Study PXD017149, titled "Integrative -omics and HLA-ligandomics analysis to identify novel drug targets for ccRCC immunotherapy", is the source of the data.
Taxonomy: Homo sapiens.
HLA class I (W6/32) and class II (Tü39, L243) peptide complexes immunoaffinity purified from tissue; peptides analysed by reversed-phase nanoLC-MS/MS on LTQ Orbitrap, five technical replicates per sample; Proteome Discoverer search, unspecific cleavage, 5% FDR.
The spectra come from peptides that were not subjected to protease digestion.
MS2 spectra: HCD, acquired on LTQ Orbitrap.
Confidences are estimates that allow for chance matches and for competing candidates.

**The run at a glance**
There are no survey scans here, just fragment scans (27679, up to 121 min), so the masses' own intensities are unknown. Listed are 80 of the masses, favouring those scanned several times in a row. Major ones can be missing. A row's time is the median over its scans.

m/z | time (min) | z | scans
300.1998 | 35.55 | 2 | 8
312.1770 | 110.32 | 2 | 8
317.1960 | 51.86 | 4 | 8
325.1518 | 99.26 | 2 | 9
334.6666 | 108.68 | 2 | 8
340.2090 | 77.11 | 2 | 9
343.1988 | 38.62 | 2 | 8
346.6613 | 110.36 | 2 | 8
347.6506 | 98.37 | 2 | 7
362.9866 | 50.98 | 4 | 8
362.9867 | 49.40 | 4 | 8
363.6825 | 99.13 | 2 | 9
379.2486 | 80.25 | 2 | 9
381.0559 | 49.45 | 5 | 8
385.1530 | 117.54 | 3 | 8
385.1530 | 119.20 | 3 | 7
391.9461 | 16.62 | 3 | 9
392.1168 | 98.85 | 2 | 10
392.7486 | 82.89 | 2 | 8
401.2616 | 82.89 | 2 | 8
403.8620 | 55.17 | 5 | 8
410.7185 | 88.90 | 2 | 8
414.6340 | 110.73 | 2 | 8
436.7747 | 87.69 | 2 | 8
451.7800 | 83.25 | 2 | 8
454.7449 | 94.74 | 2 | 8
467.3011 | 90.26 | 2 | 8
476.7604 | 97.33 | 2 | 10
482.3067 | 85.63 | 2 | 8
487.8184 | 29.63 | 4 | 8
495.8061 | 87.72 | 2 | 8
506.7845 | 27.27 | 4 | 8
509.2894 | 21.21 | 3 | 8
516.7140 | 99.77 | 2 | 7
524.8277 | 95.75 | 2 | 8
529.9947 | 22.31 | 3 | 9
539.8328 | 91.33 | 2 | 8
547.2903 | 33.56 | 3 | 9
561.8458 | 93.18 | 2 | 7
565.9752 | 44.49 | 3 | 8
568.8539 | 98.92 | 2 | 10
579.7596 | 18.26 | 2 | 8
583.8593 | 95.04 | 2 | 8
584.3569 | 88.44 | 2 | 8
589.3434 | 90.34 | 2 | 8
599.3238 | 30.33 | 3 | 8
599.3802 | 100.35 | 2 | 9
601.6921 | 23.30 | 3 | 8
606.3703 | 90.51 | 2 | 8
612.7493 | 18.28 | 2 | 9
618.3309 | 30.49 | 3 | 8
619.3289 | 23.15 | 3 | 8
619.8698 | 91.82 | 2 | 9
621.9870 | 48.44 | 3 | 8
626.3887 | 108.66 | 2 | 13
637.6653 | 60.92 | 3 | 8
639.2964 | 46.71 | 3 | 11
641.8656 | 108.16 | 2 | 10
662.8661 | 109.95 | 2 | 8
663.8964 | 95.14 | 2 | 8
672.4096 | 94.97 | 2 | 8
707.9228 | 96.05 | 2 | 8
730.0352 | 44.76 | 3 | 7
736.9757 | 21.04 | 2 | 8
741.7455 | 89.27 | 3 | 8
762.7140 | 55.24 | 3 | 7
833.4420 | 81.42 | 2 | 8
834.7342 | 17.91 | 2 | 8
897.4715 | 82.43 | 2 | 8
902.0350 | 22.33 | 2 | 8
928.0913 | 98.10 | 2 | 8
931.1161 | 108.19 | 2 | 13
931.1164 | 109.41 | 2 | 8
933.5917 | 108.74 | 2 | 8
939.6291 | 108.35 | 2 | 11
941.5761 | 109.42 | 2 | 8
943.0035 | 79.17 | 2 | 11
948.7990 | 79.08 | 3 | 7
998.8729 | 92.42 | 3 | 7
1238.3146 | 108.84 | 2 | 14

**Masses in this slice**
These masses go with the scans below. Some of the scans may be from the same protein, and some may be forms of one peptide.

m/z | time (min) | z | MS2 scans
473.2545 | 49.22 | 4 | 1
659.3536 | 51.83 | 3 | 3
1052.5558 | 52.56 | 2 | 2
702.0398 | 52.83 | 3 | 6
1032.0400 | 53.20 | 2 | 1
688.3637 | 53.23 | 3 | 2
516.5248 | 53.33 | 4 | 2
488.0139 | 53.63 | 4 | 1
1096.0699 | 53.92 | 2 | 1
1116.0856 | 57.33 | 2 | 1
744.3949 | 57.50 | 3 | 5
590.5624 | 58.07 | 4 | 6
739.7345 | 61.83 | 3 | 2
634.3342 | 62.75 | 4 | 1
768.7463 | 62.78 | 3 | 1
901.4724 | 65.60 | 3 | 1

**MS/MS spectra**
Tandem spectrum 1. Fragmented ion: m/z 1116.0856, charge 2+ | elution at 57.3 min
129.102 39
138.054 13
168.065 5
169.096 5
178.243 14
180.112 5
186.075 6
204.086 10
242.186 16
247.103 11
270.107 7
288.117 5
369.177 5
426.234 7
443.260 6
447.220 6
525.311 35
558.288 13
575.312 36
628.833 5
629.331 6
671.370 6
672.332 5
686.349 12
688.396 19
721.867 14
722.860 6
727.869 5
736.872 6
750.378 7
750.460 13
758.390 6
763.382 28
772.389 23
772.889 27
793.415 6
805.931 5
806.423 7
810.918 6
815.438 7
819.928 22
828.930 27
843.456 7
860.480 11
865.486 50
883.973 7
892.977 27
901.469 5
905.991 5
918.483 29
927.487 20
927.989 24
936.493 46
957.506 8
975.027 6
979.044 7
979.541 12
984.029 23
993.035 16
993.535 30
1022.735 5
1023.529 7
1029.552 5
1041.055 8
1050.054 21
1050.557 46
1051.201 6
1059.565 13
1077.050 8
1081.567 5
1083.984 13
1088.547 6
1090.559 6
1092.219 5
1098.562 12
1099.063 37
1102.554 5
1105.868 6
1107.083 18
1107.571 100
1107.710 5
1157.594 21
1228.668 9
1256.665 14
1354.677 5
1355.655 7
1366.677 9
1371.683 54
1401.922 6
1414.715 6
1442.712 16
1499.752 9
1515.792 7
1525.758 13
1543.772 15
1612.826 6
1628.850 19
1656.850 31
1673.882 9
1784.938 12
Proposed peptide: APSLRPKDYEVDATLKSLNN
Confidence: 99%
From: Collagen alpha-2(I) chain (COL1A2, P08123)
Assigned peaks: 169.096 b2 | 242.186 int LK | 247.103 y2 | 270.107 int DAT-18 | 288.117 int DAT | 443.260 int KSLN | 447.220 y4 | 525.311 b5 | 558.288 y5-17 | 575.312 y5 | 628.833 b11^2+ | 629.331 b11^2+ 13C | 671.370 y6-17 | 686.349 b12^2+ | 688.396 y6 | 721.867 b13^2+ | 750.460 b7 | 763.382 b14-18^2+ | 772.389 b14^2+ | 772.889 b14^2+ 13C | 819.928 b15-18^2+ | 828.930 b15^2+ | 843.456 y8-17 | 860.480 y8 | 865.486 b8 | 883.973 b16-18^2+ | 892.977 b16^2+ | 927.487 b17-18^2+ | 927.989 b17-17^2+ | 936.493 b17^2+ | 957.506 y9-18 | 984.029 b18-18^2+ | 993.035 b18^2+ | 993.535 b18^2+ 13C | 1023.529 y18-17^2+ | 1041.055 b19-18^2+ | 1050.054 b19^2+ | 1050.557 b19^2+ 13C | 1107.083 p-18^2+ | 1107.571 p-17^2+ | 1157.594 b10 | 1228.668 a11 | 1256.665 b11 | 1366.677 y12 | 1371.683 b12 | 1442.712 b13 | 1525.758 b14-18 | 1543.772 b14 | 1628.850 a15 | 1656.850 b15 | 1784.938 b16

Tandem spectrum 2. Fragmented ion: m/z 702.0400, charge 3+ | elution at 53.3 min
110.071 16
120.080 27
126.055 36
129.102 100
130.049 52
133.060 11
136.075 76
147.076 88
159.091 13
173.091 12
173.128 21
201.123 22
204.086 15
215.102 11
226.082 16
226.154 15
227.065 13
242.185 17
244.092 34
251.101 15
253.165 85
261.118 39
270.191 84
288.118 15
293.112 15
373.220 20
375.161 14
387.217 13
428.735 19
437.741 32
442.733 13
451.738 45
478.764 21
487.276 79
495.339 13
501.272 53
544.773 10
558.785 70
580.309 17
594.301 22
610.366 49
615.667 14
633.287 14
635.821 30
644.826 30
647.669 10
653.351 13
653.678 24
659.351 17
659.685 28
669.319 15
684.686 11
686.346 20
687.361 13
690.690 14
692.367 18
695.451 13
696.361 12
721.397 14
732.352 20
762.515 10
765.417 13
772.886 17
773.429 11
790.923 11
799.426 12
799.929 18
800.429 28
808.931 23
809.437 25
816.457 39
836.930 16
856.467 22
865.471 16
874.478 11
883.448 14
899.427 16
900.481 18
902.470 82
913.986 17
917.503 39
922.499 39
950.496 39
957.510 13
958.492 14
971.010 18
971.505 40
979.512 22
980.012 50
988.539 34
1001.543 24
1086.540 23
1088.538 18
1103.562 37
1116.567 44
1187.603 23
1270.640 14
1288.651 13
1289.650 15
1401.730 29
Proposed peptide: LRPKDYEVDATLKSLNNQ
Confidence: 99%
From: Collagen alpha-2(I) chain (COL1A2, P08123)
Assigned peaks: 130.049 y1-17 | 136.075 Y immonium | 147.076 y1 | 173.091 int AT | 173.128 int SL-28 | 201.123 int SL | 215.102 int VD | 226.154 int PK | 242.185 int LK | 244.092 y2-17 | 253.165 b2-17 | 261.118 y2 | 270.191 b2 | 288.118 int DAT | 293.112 int YE | 375.161 y3 | 387.217 b6^2+ | 442.733 b7-18^2+ | 451.738 b7^2+ | 495.339 b4 | 501.272 b8^2+ | 558.785 b9^2+ | 594.301 b10^2+ | 610.366 b5 | 633.287 int PKDYE | 635.821 b11-18^2+ | 644.826 b11^2+ | 686.346 y6-17 | 692.367 b12-18^2+ | 696.361 p-17^3+ | 732.352 int PKDYEV | 765.417 b13^2+ | 773.429 b6 | 799.426 y7-17 | 799.929 b14-18^2+ | 800.429 b14-18^2+ 13C | 808.931 b14^2+ | 809.437 b14^2+ 13C | 816.457 y7 | 856.467 b15-18^2+ | 865.471 b15^2+ | 874.478 a7 | 900.481 y8-17 | 902.470 b7 | 913.986 b16-17^2+ | 917.503 y8 | 922.499 b16^2+ | 971.010 b17-17^2+ | 971.505 y9-17 | 979.512 b17^2+ | 980.012 b17^2+ 13C | 988.539 y9 | 1001.543 b8 | 1086.540 y10-17 | 1103.562 y10 | 1116.567 b9 | 1187.603 b10 | 1270.640 b11-18 | 1288.651 b11 | 1289.650 b11 13C | 1401.730 b12

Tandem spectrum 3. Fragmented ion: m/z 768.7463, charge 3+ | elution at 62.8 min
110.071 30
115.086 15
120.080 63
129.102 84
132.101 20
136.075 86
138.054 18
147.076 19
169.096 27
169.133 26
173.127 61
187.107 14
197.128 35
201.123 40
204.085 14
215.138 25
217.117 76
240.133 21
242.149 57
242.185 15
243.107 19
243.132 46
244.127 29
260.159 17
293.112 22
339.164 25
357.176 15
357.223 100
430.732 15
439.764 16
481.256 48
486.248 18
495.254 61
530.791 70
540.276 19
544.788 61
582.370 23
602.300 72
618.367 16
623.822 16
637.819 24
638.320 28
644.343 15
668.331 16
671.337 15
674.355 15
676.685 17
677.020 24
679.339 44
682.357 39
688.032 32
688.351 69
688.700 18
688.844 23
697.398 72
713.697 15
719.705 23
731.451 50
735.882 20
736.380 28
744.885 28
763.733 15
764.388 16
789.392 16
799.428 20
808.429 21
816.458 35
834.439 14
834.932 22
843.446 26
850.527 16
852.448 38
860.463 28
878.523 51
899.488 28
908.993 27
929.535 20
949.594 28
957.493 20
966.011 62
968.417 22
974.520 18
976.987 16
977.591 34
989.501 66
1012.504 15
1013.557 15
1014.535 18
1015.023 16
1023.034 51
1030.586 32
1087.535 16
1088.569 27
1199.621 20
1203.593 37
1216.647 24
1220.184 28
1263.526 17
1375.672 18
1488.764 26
Compared with scan 2, the neutral mass is about 200.12 Da heavier. Shifted by that mass, divided by the ion's charge: scan 2's b11 to 1488.764 (b13 here), b11^2+ to 744.885 (b13^2+ here), b14^2+ to 908.993 (b16^2+ here).
Proposed peptide: SLRPKDYEVDATLKSLNNQI
Confidence: 99%
From: Collagen alpha-2(I) chain (COL1A2, P08123)
Assigned peaks: 132.101 y1 | 136.075 Y immonium | 173.127 a2 | 197.128 int TL-18 | 201.123 b2 | 215.138 int TL | 242.149 y2-18 | 242.185 int LK | 243.107 int NQ | 243.132 y2-17 | 244.127 int KD | 260.159 y2 | 293.112 int YE | 357.176 y3-17 | 357.223 b3 | 430.732 b7^2+ | 486.248 b8-18^2+ | 495.254 b8^2+ | 544.788 b9^2+ | 582.370 b5 | 602.300 b10^2+ | 637.819 b11^2+ | 638.320 b11^2+ 13C | 671.337 y6-17 | 679.339 b12-18^2+ | 697.398 b6 | 735.882 b13-18^2+ | 736.380 b13-18^2+ 13C | 744.885 b13^2+ | 799.428 y7-17 | 816.458 y7 | 852.448 b15^2+ | 860.463 b7 | 908.993 b16^2+ | 929.535 y8 | 957.493 b17-17^2+ | 966.011 b17^2+ | 989.501 b8 | 1013.557 y9-17 | 1023.034 b18^2+ | 1030.586 y9 | 1088.569 b9 | 1199.621 y11-17 | 1203.593 b10 | 1216.647 y11 | 1375.672 b12 | 1488.764 b13

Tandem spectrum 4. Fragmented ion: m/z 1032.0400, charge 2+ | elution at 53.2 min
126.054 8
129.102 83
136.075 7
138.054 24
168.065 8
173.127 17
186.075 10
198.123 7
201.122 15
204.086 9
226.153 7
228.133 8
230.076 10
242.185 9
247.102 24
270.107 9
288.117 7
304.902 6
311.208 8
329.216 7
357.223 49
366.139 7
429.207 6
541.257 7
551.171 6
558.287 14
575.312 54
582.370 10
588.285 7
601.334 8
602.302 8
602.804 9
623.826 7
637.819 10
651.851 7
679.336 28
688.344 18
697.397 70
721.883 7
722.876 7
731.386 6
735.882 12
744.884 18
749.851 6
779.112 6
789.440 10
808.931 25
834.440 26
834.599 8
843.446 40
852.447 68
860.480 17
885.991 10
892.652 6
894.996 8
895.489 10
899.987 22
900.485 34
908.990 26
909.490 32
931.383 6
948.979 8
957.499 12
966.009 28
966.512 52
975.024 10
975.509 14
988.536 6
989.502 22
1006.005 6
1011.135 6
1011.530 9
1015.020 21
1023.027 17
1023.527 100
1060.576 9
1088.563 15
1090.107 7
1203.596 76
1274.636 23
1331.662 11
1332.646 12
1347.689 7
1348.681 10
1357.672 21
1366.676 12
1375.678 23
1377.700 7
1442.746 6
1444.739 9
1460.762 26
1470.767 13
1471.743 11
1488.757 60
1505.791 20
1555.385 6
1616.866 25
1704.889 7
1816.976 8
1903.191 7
Relative to scan 1, this peptide measures about 168.09 Da lighter. Shared peaks include scan 1's y2, y5 and y12. Moved by the same mass: that scan's b5 to 357.223 (b3 here), b7 to 582.370 (b5 here), b8 to 697.397 (b6 here), b10 to 989.502 (b8 here), b11 to 1088.563 (b9 here).
Proposed peptide: SLRPKDYEVDATLKSLNN
Confidence: 90%
Lower-ranked matches: SLRPKDEYVDATLKSLNN (prob. 10%)
From: Collagen alpha-2(I) chain (COL1A2, P08123)
Assigned peaks (top candidate): 136.075 Y immonium | 173.127 a2 | 201.122 b2 | 226.153 int PK | 228.133 int LN | 230.076 y2-17 | 242.185 int LK | 247.102 y2 | 270.107 int DAT-18 | 288.117 int DAT | 311.208 int LKS-18 | 329.216 int LKS | 357.223 b3 | 429.207 y4-18 | 558.287 y5-17 | 575.312 y5 | 582.370 b5 | 602.302 b10^2+ | 602.804 b10^2+ 13C | 637.819 b11^2+ | 679.336 b12-18^2+ | 688.344 b12^2+ | 697.397 b6 | 735.882 b13-18^2+ | 744.884 b13^2+ | 789.440 y7 | 808.931 b14^2+ | 852.447 b15^2+ | 899.987 b16-18^2+ | 900.485 b16-17^2+ | 908.990 b16^2+ | 909.490 b16^2+ 13C | 957.499 y9-18 | 966.009 b17^2+ | 966.512 b17^2+ 13C | 975.509 y9 | 989.502 b8 | 1023.027 p-18^2+ | 1023.527 p-17^2+ | 1060.576 a9 | 1088.563 b9 | 1203.596 b10 | 1274.636 b11 | 1347.689 a12 | 1348.681 y12-18 | 1357.672 b12-18 | 1366.676 y12 | 1375.678 b12 | 1460.762 a13 | 1470.767 b13-18 | 1471.743 b13-17 | 1488.757 b13 | 1616.866 b14 | 1816.976 b16

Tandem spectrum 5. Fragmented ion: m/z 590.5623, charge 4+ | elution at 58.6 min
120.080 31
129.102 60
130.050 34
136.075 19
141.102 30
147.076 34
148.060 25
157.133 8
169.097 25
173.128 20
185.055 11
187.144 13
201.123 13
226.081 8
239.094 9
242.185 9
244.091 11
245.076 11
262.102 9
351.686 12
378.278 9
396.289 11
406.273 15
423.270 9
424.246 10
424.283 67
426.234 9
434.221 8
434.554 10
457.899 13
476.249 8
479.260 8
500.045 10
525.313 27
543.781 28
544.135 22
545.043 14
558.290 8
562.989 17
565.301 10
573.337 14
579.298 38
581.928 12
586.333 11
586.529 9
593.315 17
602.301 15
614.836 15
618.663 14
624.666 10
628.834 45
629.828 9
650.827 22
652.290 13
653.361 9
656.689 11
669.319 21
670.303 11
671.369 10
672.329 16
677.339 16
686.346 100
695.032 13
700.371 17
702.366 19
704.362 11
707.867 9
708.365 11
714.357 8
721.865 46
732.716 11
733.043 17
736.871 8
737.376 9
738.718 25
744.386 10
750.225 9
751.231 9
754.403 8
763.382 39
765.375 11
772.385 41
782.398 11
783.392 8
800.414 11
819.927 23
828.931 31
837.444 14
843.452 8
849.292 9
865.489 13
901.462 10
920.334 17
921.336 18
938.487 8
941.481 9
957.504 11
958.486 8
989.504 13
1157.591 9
Relative to scan 1, the neutral mass is about 128.06 Da heavier. Recurring here: that scan's b5, b8, b10, b11^2+, b12^2+, b13^2+, b14^2+ and b15^2+.
Proposed peptide: APSLRPKDYEVDATLKSLNNQ
Confidence: 99%
From: Collagen alpha-2(I) chain (COL1A2, P08123)
Assigned peaks: 130.050 y1-17 | 136.075 Y immonium | 141.102 a2 | 147.076 y1 | 169.097 b2 | 244.091 y2-17 | 424.246 b8-18^2+ | 457.899 b12^3+ | 525.313 b5 | 579.298 b10^2+ | 624.666 b17^3+ | 628.834 b11^2+ | 677.339 b12-18^2+ | 686.346 b12^2+ | 700.371 b19^3+ | 721.865 b13^2+ | 763.382 b14-18^2+ | 772.385 b14^2+ | 819.927 b15-18^2+ | 828.931 b15^2+ | 865.489 b8 | 1157.591 b10

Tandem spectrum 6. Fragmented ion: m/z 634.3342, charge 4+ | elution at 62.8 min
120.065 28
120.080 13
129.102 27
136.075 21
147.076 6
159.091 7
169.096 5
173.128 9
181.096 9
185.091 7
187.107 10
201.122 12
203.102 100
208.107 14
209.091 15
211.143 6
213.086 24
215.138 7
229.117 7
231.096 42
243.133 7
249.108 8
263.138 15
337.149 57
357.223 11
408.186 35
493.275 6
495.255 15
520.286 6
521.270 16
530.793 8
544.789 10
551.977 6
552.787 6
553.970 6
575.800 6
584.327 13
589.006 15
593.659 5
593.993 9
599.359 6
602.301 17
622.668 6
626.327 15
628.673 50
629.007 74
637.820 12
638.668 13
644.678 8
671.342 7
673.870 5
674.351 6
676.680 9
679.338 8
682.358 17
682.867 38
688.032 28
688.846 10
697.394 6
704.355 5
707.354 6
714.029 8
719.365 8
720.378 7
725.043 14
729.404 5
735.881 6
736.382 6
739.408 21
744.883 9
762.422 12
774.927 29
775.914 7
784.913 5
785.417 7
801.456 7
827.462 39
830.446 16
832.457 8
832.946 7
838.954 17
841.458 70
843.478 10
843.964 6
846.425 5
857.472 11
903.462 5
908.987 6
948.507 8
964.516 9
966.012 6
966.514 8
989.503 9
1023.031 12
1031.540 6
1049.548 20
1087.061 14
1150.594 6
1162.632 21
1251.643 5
Relative to scan 3, the neutral mass is about 230.09 Da heavier. Recurring here: that scan's b8^2+, b9^2+, b10^2+, b11^2+, b13^2+, b16^2+, b17^2+ and b18^2+.
Proposed peptide: SLRPKDYEVDATLKSLNNQIET
Confidence: 99%
From: Collagen alpha-2(I) chain (COL1A2, P08123)
Assigned peaks: 120.065 y1 | 136.075 Y immonium | 173.128 a2 | 201.122 b2 | 231.096 y2-18 | 249.108 y2 | 357.223 b3 | 495.255 b8^2+ | 544.789 b9^2+ | 602.301 b10^2+ | 637.820 b11^2+ | 679.338 b12-18^2+ | 682.358 b18^3+ | 697.394 b6 | 725.043 b19^3+ | 735.881 b13-18^2+ | 736.382 b13-18^2+ 13C | 744.883 b13^2+ | 908.987 b16^2+ | 966.012 b17^2+ | 966.514 b17^2+ 13C | 989.503 b8 | 1023.031 b18^2+ | 1087.061 b19^2+
Probable second peptide in the scan: QPQAIITWYKRGGSLPS [z=3] - 203.102 y2 | 801.456 y8 | 964.516 y9 | 1150.594 y10 | 1251.643 y11

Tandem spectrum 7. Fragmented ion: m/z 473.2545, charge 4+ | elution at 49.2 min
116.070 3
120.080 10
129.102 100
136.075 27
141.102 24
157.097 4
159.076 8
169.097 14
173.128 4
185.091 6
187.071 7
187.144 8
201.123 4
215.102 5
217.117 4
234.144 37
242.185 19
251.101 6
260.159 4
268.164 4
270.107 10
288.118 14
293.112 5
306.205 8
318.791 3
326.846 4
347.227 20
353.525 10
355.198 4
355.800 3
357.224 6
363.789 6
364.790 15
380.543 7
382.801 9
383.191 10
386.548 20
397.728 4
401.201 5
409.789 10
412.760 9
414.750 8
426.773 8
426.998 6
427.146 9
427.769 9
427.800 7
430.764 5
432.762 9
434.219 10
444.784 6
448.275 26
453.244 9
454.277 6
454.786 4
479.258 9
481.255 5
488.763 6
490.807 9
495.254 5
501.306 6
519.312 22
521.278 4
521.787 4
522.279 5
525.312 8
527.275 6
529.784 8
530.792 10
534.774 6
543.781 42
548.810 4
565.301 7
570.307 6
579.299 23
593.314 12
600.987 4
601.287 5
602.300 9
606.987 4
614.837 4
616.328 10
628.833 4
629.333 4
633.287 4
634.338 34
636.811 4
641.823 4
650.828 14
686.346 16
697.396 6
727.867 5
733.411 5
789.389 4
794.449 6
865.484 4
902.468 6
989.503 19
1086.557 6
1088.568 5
Relative to scan 1, this peptide measures about 341.17 Da lighter. The peaks in common include that scan's b2, b5, b8, b11^2+ and b12^2+. Moved by the same mass: scan 1's y5 to 234.144 (y2 here), y6 to 347.227 (y3 here), y8 to 519.312 (y5 here).
Proposed peptide: APSLRPKDYEVDATLKS
Confidence: 99%
From: Collagen alpha-2(I) chain (COL1A2, P08123)
Assigned peaks: 136.075 Y immonium | 141.102 a2 | 169.097 b2 | 217.117 y2-17 | 234.144 y2 | 260.159 y5^2+ | 270.107 int DAT-18 | 288.118 int DAT | 347.227 y3 | 357.224 int SLR | 401.201 int DATL | 448.275 y4 | 454.277 int PSLR | 501.306 y5-18 | 519.312 y5 | 525.312 b5 | 579.299 b10^2+ | 606.987 y16^3+ | 616.328 y6-18 | 628.833 b11^2+ | 629.333 b11^2+ 13C | 633.287 int PKDYE | 634.338 y6 | 686.346 b12^2+ | 733.411 y7 | 865.484 b8

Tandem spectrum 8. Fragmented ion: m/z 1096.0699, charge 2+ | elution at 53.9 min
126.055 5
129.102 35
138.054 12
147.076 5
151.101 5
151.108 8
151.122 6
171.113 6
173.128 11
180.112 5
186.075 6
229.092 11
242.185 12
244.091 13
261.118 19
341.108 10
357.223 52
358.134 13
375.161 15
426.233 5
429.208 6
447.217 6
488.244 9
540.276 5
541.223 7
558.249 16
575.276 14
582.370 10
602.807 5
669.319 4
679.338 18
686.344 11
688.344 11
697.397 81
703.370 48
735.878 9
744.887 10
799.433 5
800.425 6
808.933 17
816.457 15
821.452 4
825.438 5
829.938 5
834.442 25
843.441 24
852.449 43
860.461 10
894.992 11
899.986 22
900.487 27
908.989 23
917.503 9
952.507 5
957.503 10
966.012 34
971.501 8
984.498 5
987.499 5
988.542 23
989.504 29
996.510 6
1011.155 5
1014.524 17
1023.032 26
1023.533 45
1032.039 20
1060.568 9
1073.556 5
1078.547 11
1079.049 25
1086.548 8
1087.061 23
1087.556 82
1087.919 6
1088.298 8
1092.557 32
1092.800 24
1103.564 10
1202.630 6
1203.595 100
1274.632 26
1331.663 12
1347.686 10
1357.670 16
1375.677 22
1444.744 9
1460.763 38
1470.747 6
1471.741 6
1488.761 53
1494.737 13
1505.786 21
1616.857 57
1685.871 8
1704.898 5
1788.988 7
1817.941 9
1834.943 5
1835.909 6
Against scan 2, the neutral mass is about 87.03 Da heavier. Shared peaks include that scan's y1, y2, y3, y7, y8, y9 and y10. Moved by the same mass: scan 2's b2 to 357.223 (b3 here), b4 to 582.370 (b5 here), b5 to 697.397 (b6 here), b6 to 860.461 (b7 here), b7 to 989.504 (b8 here).
Proposed peptide: SLRPKDYEVDATLKSLNNQ
Confidence: 99%
From: Collagen alpha-2(I) chain (COL1A2, P08123)
Assigned peaks: 147.076 y1 | 173.128 a2 | 229.092 int NN | 242.185 int LK | 244.091 y2-17 | 261.118 y2 | 357.223 b3 | 358.134 y3-17 | 375.161 y3 | 429.208 int SLNN | 488.244 y4 | 558.249 y5-17 | 575.276 y5 | 582.370 b5 | 679.338 b12-18^2+ | 686.344 y6-17 | 688.344 b12^2+ | 697.397 b6 | 703.370 y6 | 735.878 b13-18^2+ | 744.887 b13^2+ | 799.433 y7-17 | 800.425 b14-17^2+ | 808.933 b14^2+ | 816.457 y7 | 852.449 b15^2+ | 860.461 b7 | 899.986 b16-18^2+ | 900.487 b16-18^2+ 13C | 908.989 b16^2+ | 917.503 y8 | 957.503 b17-17^2+ | 966.012 b17^2+ | 987.499 y17-17^2+ | 988.542 y9 | 989.504 b8 | 1014.524 b18-17^2+ | 1023.032 b18^2+ | 1023.533 b18^2+ 13C | 1086.548 y10-17 | 1087.061 p-18^2+ | 1087.556 p-17^2+ | 1103.564 y10 | 1202.630 y11 | 1203.595 b10 | 1274.632 b11 | 1331.663 y12 | 1347.686 a12 | 1357.670 b12-18 | 1375.677 b12 | 1460.763 a13 | 1470.747 b13-18 | 1471.741 b13-17 | 1488.761 b13 | 1494.737 y13 | 1616.857 b14 | 1685.871 b15-18

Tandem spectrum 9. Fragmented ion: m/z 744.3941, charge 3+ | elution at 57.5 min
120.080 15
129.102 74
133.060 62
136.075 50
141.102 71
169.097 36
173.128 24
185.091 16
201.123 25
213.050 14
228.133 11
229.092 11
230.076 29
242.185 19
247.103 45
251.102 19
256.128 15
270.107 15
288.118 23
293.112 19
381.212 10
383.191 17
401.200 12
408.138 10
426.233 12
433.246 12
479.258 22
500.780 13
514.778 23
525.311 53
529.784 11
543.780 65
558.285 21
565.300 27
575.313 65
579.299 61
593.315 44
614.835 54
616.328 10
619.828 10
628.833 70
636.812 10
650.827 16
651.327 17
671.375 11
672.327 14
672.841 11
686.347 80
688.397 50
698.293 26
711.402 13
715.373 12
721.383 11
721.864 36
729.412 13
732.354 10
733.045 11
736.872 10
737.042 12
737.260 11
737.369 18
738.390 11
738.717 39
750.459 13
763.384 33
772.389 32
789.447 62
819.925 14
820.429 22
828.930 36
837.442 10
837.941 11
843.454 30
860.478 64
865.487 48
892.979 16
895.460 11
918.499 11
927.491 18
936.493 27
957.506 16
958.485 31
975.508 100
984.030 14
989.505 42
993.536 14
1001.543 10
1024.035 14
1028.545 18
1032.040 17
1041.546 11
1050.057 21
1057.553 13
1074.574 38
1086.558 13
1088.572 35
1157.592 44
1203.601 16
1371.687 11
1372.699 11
Same neutral mass as scan 1, in a different charge state and at about the same time. Shared peaks include scan 1's b15^2+, b16^2+, b17^2+, b19^2+, y2, y5, y6 and y8.
Proposed peptide: APSLRPKDYEVDATLKSLNN
Confidence: 99%
From: Collagen alpha-2(I) chain (COL1A2, P08123)
Assigned peaks: 133.060 y1 | 136.075 Y immonium | 141.102 a2 | 169.097 b2 | 173.128 int SL-28 | 185.091 int PS | 201.123 int SL | 228.133 a3 | 229.092 y2-18 | 230.076 y2-17 | 242.185 int LK | 247.103 y2 | 256.128 b3 | 270.107 int DAT-18 | 288.118 int DAT | 293.112 int YE | 401.200 int DATL | 408.138 int DYE | 433.246 b8^2+ | 514.778 b9^2+ | 525.311 b5 | 558.285 y5-17 | 575.313 y5 | 579.299 b10^2+ | 619.828 b11-18^2+ | 628.833 b11^2+ | 671.375 y6-17 | 686.347 b12^2+ | 688.397 y6 | 721.864 b13^2+ | 732.354 y13-18^2+ | 738.390 p-18^3+ | 738.717 p-17^3+ | 750.459 b7 | 763.384 b14-18^2+ | 772.389 b14^2+ | 789.447 y7 | 819.925 b15-18^2+ | 820.429 b15-18^2+ 13C | 828.930 b15^2+ | 843.454 y8-17 | 860.478 y8 | 865.487 b8 | 892.979 b16^2+ | 927.491 b17-18^2+ | 936.493 b17^2+ | 957.506 y9-18 | 958.485 y9-17 | 975.508 y9 | 984.030 b18-18^2+ | 1028.545 b9 | 1032.040 y18^2+ | 1041.546 b19-17^2+ | 1050.057 b19^2+ | 1057.553 y10-17 | 1074.574 y10 | 1157.592 b10 | 1371.687 b12 | 1372.699 b12 13C

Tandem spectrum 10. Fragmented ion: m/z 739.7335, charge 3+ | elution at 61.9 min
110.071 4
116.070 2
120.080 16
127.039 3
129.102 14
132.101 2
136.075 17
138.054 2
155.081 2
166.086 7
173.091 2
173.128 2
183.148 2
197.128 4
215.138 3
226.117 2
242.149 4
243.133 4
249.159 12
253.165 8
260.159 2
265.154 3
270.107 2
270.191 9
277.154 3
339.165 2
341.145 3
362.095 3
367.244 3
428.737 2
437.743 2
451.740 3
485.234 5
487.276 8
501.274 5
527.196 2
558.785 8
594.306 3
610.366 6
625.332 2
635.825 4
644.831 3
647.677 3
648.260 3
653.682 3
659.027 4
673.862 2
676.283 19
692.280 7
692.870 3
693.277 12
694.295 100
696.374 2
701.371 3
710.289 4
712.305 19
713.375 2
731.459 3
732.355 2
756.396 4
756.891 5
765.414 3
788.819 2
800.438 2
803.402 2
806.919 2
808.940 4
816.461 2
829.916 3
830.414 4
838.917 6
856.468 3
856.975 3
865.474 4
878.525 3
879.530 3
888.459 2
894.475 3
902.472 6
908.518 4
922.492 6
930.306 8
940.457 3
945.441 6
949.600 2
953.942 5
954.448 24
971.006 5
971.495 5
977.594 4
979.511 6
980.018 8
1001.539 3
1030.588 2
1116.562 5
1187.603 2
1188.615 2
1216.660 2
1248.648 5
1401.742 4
Against scan 3, this peptide measures about 87.04 Da lighter. Shared peaks include that scan's y1, y2, y7, y9 and y11. Moved by the same mass, divided by the ion's charge: that scan's b3 to 270.191 (b2 here), b6 to 610.366 (b5 here), b8 to 902.472 (b7 here), b8^2+ to 451.740 (b7^2+ here), b9 to 1001.539 (b8 here).
Proposed peptide: LRPKDYEVDATLKSLNNQI
Confidence: 99%
From: Collagen alpha-2(I) chain (COL1A2, P08123)
Assigned peaks: 132.101 y1 | 136.075 Y immonium | 242.149 y2-18 | 243.133 y2-17 | 253.165 b2-17 | 260.159 y2 | 270.191 b2 | 367.244 b3 | 451.740 b7^2+ | 501.274 b8^2+ | 558.785 b9^2+ | 594.306 b10^2+ | 610.366 b5 | 635.825 b11-18^2+ | 644.831 b11^2+ | 701.371 b12^2+ | 732.355 int PKDYEV | 756.396 b6-17 | 765.414 b13^2+ | 808.940 b14^2+ | 816.461 y7 | 856.468 b15-18^2+ | 856.975 b15-17^2+ | 865.474 b15^2+ | 902.472 b7 | 922.492 b16^2+ | 971.006 b17-17^2+ | 979.511 b17^2+ | 980.018 b17^2+ 13C | 1001.539 b8 | 1030.588 y9 | 1116.562 b9 | 1187.603 b10 | 1188.615 b10 13C | 1216.660 y11 | 1401.742 b12

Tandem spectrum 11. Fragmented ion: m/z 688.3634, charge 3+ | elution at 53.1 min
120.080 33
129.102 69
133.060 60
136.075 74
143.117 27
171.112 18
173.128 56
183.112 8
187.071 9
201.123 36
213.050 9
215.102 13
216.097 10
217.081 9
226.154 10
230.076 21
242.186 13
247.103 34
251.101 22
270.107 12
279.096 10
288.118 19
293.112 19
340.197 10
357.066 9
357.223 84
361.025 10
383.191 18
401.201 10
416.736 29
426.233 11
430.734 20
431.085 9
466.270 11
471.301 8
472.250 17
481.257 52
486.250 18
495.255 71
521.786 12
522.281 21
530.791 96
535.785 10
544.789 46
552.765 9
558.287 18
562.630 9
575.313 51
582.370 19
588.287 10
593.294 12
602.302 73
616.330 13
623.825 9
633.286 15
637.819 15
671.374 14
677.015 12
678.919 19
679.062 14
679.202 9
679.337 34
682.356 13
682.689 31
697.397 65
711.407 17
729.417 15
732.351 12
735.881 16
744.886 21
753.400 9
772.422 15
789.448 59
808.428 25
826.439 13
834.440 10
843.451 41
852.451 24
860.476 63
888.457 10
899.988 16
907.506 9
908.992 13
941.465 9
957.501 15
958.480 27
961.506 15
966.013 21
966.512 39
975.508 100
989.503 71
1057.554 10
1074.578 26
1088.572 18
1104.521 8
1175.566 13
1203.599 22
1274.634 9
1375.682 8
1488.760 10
Same neutral mass as scan 4, in a different charge state and at about the same time. Shared peaks include scan 4's b13^2+, b15^2+, b16^2+, b17^2+, y2, y5, y7 and y9.
Proposed peptide: SLRPKDYEVDATLKSLNN
Confidence: 99%
From: Collagen alpha-2(I) chain (COL1A2, P08123)
Assigned peaks: 133.060 y1 | 136.075 Y immonium | 173.128 a2 | 183.112 b2-18 | 187.071 int DA | 201.123 b2 | 215.102 int VD | 226.154 int PK | 230.076 y2-17 | 242.186 int LK | 247.103 y2 | 251.101 int DY-28 | 270.107 int DAT-18 | 279.096 int DY | 288.118 int DAT | 293.112 int YE | 340.197 b3-17 | 357.223 b3 | 401.201 int DATL | 430.734 b7^2+ | 486.250 b8-18^2+ | 495.255 b8^2+ | 535.785 b9-18^2+ | 544.789 b9^2+ | 558.287 y5-17 | 575.313 y5 | 582.370 b5 | 593.294 b10-18^2+ | 602.302 b10^2+ | 633.286 int PKDYE | 637.819 b11^2+ | 671.374 y6-17 | 679.337 b12-18^2+ | 682.356 p-18^3+ | 682.689 p-17^3+ | 697.397 b6 | 732.351 y13-18^2+ | 735.881 b13-18^2+ | 744.886 b13^2+ | 772.422 y7-17 | 789.448 y7 | 852.451 b15^2+ | 899.988 b16-18^2+ | 908.992 b16^2+ | 957.501 y9-18 | 958.480 y9-17 | 961.506 a8 | 966.013 b17^2+ | 966.512 b17^2+ 13C | 975.508 y9 | 989.503 b8 | 1057.554 y10-17 | 1074.578 y10 | 1088.572 b9 | 1203.599 b10 | 1274.634 b11 | 1375.682 b12 | 1488.760 b13

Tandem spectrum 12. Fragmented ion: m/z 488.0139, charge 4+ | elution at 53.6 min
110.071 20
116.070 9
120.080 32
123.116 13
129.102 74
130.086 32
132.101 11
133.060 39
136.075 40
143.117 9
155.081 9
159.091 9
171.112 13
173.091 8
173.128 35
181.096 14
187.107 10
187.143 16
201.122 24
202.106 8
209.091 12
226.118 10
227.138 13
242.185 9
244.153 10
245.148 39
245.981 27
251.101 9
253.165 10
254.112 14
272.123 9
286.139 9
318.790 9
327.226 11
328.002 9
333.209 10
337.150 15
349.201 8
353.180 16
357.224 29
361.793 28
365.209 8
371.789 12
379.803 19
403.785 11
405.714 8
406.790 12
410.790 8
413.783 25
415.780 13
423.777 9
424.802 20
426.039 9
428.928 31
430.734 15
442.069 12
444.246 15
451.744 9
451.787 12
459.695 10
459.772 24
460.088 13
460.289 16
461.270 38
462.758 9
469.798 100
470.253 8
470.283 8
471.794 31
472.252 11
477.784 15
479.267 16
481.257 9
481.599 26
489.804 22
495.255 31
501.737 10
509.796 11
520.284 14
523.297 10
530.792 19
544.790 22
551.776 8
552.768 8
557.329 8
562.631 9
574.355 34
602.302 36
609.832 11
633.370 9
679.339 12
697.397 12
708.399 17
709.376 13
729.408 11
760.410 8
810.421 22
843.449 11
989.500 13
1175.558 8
Compared with scan 4, this peptide measures about 114.04 Da lighter. Recurring here: scan 4's b2, b3, b6, b8 and b10^2+. Moved by the same mass: scan 4's y2 to 133.060 (y1 here), y5 to 461.270 (y4 here).
Proposed peptide: SLRPKDYEVDATLKSLN
Confidence: 99%
From: Collagen alpha-2(I) chain (COL1A2, P08123)
Assigned peaks: 133.060 y1 | 136.075 Y immonium | 173.128 a2 | 201.122 b2 | 286.139 int VDA | 349.201 b6^2+ | 357.224 b3 | 365.209 y7-17^2+ | 430.734 b7^2+ | 444.246 y4-17 | 461.270 y4 | 472.252 y9-17^2+ | 495.255 b8^2+ | 544.790 b9^2+ | 557.329 y5-17 | 574.355 y5 | 602.302 b10^2+ | 679.339 b12-18^2+ | 697.397 b6 | 729.408 y7-17 | 989.500 b8

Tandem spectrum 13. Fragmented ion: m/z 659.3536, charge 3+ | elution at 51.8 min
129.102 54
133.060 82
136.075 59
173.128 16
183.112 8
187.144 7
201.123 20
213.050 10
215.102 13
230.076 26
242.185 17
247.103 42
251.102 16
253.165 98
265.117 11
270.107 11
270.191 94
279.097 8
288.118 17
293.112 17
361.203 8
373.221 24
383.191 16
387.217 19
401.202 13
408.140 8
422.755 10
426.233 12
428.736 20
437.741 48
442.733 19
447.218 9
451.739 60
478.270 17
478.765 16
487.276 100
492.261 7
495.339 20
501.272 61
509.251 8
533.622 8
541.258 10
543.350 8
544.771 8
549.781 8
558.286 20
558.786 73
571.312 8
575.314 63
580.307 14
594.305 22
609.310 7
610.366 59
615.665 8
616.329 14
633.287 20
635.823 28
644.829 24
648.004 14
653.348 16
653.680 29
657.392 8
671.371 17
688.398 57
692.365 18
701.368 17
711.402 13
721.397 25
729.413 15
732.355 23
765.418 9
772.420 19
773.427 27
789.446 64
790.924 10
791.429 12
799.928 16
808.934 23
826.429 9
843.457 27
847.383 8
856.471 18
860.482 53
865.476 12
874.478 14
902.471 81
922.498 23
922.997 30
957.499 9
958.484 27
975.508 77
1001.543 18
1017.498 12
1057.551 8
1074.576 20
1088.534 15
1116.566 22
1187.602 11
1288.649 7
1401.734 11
Relative to scan 4, this peptide measures about 87.03 Da lighter. Recurring here: that scan's y2, y5, y7 and y9. Moved by the same mass: that scan's b3 to 270.191 (b2 here), b5 to 495.339 (b4 here), b6 to 610.366 (b5 here), b8 to 902.471 (b7 here), b9 to 1001.543 (b8 here).
Proposed peptide: LRPKDYEVDATLKSLNN
Confidence: 99%
From: Collagen alpha-2(I) chain (COL1A2, P08123)
Assigned peaks: 133.060 y1 | 136.075 Y immonium | 173.128 int SL-28 | 183.112 int SL-18 | 201.123 int SL | 215.102 int VD | 230.076 y2-17 | 242.185 int LK | 247.103 y2 | 251.102 int DY-28 | 253.165 b2-17 | 265.117 int YE-28 | 270.107 int DAT-18 | 270.191 b2 | 279.097 int DY | 288.118 int DAT | 293.112 int YE | 387.217 b6^2+ | 401.202 int DATL | 408.140 int DYE | 442.733 b7-18^2+ | 447.218 y4 | 451.739 b7^2+ | 495.339 b4 | 501.272 b8^2+ | 549.781 b9-18^2+ | 558.286 y5-17 | 558.786 b9^2+ | 575.314 y5 | 594.305 b10^2+ | 610.366 b5 | 633.287 int PKDYE | 635.823 b11-18^2+ | 644.829 b11^2+ | 653.348 p-18^3+ | 653.680 p-17^3+ | 671.371 y6-17 | 688.398 y6 | 692.365 b12-18^2+ | 701.368 b12^2+ | 732.355 y13-18^2+ | 765.418 b13^2+ | 772.420 y7-17 | 773.427 b6 | 789.446 y7 | 799.928 b14-18^2+ | 808.934 b14^2+ | 843.457 y8-17 | 856.471 b15-18^2+ | 860.482 y8 | 865.476 b15^2+ | 874.478 a7 | 902.471 b7 | 922.498 b16^2+ | 922.997 b16^2+ 13C | 957.499 y9-18 | 958.484 y9-17 | 975.508 y9 | 1001.543 b8 | 1057.551 y10-17 | 1074.576 y10 | 1116.566 b9 | 1187.602 b10 | 1288.649 b11 | 1401.734 b12

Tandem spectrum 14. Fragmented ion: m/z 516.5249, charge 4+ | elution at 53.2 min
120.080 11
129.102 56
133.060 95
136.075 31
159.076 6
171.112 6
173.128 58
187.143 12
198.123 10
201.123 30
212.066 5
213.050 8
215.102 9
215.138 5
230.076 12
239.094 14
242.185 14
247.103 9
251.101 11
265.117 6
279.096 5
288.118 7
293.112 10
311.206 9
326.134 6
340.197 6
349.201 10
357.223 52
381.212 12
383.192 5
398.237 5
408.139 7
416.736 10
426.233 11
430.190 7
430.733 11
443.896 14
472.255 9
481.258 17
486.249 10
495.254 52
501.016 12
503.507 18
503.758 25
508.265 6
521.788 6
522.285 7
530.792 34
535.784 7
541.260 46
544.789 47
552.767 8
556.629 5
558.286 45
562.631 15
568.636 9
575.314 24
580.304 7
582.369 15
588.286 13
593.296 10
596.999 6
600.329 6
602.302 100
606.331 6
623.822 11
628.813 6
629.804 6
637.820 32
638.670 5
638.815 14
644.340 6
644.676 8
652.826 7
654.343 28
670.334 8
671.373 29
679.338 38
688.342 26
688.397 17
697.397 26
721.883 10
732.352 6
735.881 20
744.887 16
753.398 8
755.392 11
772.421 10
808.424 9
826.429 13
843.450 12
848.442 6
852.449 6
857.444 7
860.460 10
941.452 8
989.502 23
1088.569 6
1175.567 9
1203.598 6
Same neutral mass as scan 11, at another charge and at about the same time. Shared peaks include scan 11's b10, b10^2+, b11^2+, b13^2+, b15^2+, y1, y2 and y5.
Proposed peptide: SLRPKDYEVDATLKSLNN
Confidence: 99%
From: Collagen alpha-2(I) chain (COL1A2, P08123)
Assigned peaks: 133.060 y1 | 136.075 Y immonium | 173.128 a2 | 187.143 int TL-28 | 201.123 b2 | 215.102 int VD | 215.138 int TL | 230.076 y2-17 | 242.185 int LK | 247.103 y2 | 251.101 int DY-28 | 265.117 int YE-28 | 279.096 int DY | 288.118 int DAT | 293.112 int YE | 340.197 b3-17 | 349.201 b6^2+ | 357.223 b3 | 408.139 int DYE | 430.190 y4-17 | 430.733 b7^2+ | 486.249 b8-18^2+ | 495.254 b8^2+ | 535.784 b9-18^2+ | 544.789 b9^2+ | 558.286 y5-17 | 568.636 b15^3+ | 575.314 y5 | 582.369 b5 | 593.296 b10-18^2+ | 602.302 b10^2+ | 606.331 b16^3+ | 628.813 b11-18^2+ | 637.820 b11^2+ | 644.340 b17^3+ | 644.676 b17^3+ 13C | 671.373 y6-17 | 679.338 b12-18^2+ | 688.342 b12^2+ | 688.397 y6 | 697.397 b6 | 732.352 y13-18^2+ | 735.881 b13-18^2+ | 744.887 b13^2+ | 772.421 y7-17 | 852.449 b15^2+ | 860.460 b7 | 989.502 b8 | 1088.569 b9 | 1203.598 b10

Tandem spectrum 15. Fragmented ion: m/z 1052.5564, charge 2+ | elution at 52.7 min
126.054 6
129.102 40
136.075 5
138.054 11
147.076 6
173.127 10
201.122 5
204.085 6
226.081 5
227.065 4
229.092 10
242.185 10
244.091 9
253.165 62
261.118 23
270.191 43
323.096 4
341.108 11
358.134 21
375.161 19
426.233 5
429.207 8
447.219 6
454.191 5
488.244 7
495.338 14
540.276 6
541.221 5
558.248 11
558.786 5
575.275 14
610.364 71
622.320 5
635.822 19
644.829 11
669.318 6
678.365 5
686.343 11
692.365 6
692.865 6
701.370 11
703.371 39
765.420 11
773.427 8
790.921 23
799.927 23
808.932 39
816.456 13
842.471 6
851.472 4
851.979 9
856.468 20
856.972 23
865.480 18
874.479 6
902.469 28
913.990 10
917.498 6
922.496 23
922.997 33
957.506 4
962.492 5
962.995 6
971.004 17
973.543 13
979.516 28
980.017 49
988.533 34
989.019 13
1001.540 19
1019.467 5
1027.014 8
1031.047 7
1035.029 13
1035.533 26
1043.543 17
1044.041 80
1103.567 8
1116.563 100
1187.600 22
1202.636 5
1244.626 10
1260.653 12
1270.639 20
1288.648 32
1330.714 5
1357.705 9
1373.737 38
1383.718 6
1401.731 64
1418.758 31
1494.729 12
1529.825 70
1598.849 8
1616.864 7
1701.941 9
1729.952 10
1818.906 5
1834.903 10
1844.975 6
Same neutral mass as scan 2, at another charge. The peaks in common include that scan's b17^2+, y1, y2, y3, y7, y8, y9 and y10.
Proposed peptide: LRPKDYEVDATLKSLNNQ
Confidence: 99%
From: Collagen alpha-2(I) chain (COL1A2, P08123)
Assigned peaks: 136.075 Y immonium | 147.076 y1 | 173.127 int SL-28 | 201.122 int SL | 229.092 int NN | 242.185 int LK | 244.091 y2-17 | 253.165 b2-17 | 261.118 y2 | 270.191 b2 | 358.134 y3-17 | 375.161 y3 | 429.207 int SLNN | 488.244 y4 | 495.338 b4 | 558.248 y5-17 | 558.786 b9^2+ | 575.275 y5 | 610.364 b5 | 635.822 b11-18^2+ | 644.829 b11^2+ | 686.343 y6-17 | 692.365 b12-18^2+ | 692.865 b12-18^2+ 13C | 701.370 b12^2+ | 703.371 y6 | 765.420 b13^2+ | 773.427 b6 | 799.927 b14-18^2+ | 808.932 b14^2+ | 816.456 y7 | 856.468 b15-18^2+ | 856.972 b15-18^2+ 13C | 865.480 b15^2+ | 874.479 a7 | 902.469 b7 | 913.990 b16-17^2+ | 917.498 y8 | 922.496 b16^2+ | 922.997 b16^2+ 13C | 971.004 b17-17^2+ | 973.543 a8 | 979.516 b17^2+ | 980.017 b17^2+ 13C | 988.533 y9 | 1001.540 b8 | 1043.543 p-18^2+ | 1044.041 p-17^2+ | 1103.567 y10 | 1116.563 b9 | 1187.600 b10 | 1202.636 y11 | 1260.653 a11 | 1270.639 b11-18 | 1288.648 b11 | 1373.737 a12 | 1383.718 b12-18 | 1401.731 b12 | 1494.729 y13 | 1529.825 b13 | 1598.849 b14-18 | 1616.864 b14 | 1701.941 a15 | 1729.952 b15 | 1834.903 y16

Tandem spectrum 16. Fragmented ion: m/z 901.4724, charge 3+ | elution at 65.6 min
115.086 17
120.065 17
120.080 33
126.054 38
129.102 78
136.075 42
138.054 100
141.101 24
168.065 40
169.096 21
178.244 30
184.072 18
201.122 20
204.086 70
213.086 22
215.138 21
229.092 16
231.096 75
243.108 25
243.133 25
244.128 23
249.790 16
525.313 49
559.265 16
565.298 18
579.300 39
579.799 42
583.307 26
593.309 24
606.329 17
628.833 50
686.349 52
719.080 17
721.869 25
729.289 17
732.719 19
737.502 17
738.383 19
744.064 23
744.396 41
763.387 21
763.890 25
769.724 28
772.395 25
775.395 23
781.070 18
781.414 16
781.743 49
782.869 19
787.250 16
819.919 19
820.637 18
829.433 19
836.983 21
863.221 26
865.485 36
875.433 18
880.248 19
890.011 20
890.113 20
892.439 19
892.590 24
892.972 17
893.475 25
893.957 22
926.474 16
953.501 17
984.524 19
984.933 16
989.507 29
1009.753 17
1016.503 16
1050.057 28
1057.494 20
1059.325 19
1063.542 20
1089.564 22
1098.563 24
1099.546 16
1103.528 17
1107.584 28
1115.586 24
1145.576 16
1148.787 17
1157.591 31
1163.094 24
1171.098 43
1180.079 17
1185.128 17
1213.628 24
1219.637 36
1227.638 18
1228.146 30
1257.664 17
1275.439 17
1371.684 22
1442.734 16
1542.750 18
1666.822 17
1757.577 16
Relative to scan 6, this peptide measures about 168.09 Da heavier. The peaks in common include scan 6's y1. Shifted by that mass, divided by the ion's charge: that scan's b3 to 525.313 (b5 here), b6 to 865.485 (b8 here), b8 to 1157.591 (b10 here), b8^2+ to 579.300 (b10^2+ here), b9^2+ to 628.833 (b11^2+ here).
Proposed peptide: APSLRPKDYEVDATLKSLNNQIET
Confidence: 99%
From: Collagen alpha-2(I) chain (COL1A2, P08123)
Assigned peaks: 120.065 y1 | 136.075 Y immonium | 141.101 a2 | 169.096 b2 | 231.096 y2-18 | 525.313 b5 | 579.300 b10^2+ | 579.799 b10^2+ 13C | 628.833 b11^2+ | 686.349 b12^2+ | 721.869 b13^2+ | 763.387 b14-18^2+ | 763.890 b14-18^2+ 13C | 772.395 b14^2+ | 819.919 b15-18^2+ | 865.485 b8 | 892.972 b16^2+ | 893.475 b16^2+ 13C | 984.524 b18-17^2+ | 1050.057 b19^2+ | 1098.563 b20-17^2+ | 1157.591 b10 | 1171.098 b21^2+ | 1227.638 b22^2+ | 1228.146 b22^2+ 13C | 1371.684 b12 | 1442.734 b13

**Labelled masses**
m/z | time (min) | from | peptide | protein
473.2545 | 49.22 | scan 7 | APSLRPKDYEVDATLKS | COL1A2
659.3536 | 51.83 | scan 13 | LRPKDYEVDATLKSLNN | COL1A2
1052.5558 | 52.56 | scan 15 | LRPKDYEVDATLKSLNNQ | COL1A2
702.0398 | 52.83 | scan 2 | LRPKDYEVDATLKSLNNQ | COL1A2
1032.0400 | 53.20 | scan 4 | SLRPKDYEVDATLKSLNN | COL1A2
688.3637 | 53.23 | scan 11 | SLRPKDYEVDATLKSLNN | COL1A2
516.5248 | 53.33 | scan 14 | SLRPKDYEVDATLKSLNN | COL1A2
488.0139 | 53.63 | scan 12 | SLRPKDYEVDATLKSLN | COL1A2
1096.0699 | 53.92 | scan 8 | SLRPKDYEVDATLKSLNNQ | COL1A2
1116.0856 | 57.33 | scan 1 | APSLRPKDYEVDATLKSLNN | COL1A2
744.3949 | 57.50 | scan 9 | APSLRPKDYEVDATLKSLNN | COL1A2
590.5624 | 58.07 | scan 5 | APSLRPKDYEVDATLKSLNNQ | COL1A2
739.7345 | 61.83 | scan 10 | LRPKDYEVDATLKSLNNQI | COL1A2
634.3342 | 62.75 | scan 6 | SLRPKDYEVDATLKSLNNQIET | COL1A2
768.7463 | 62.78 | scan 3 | SLRPKDYEVDATLKSLNNQI | COL1A2
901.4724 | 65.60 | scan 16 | APSLRPKDYEVDATLKSLNNQIET | COL1A2

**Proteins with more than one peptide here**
- Scans 1, 2, 3, 4, 5, 6, 7, 8, 9, 10, 11, 12, 13, 14, 15 and 16: 12 peptides of Collagen alpha-2(I) chain (COL1A2, P08123). These scans cover residues 1125-1148 of its 1366 residues.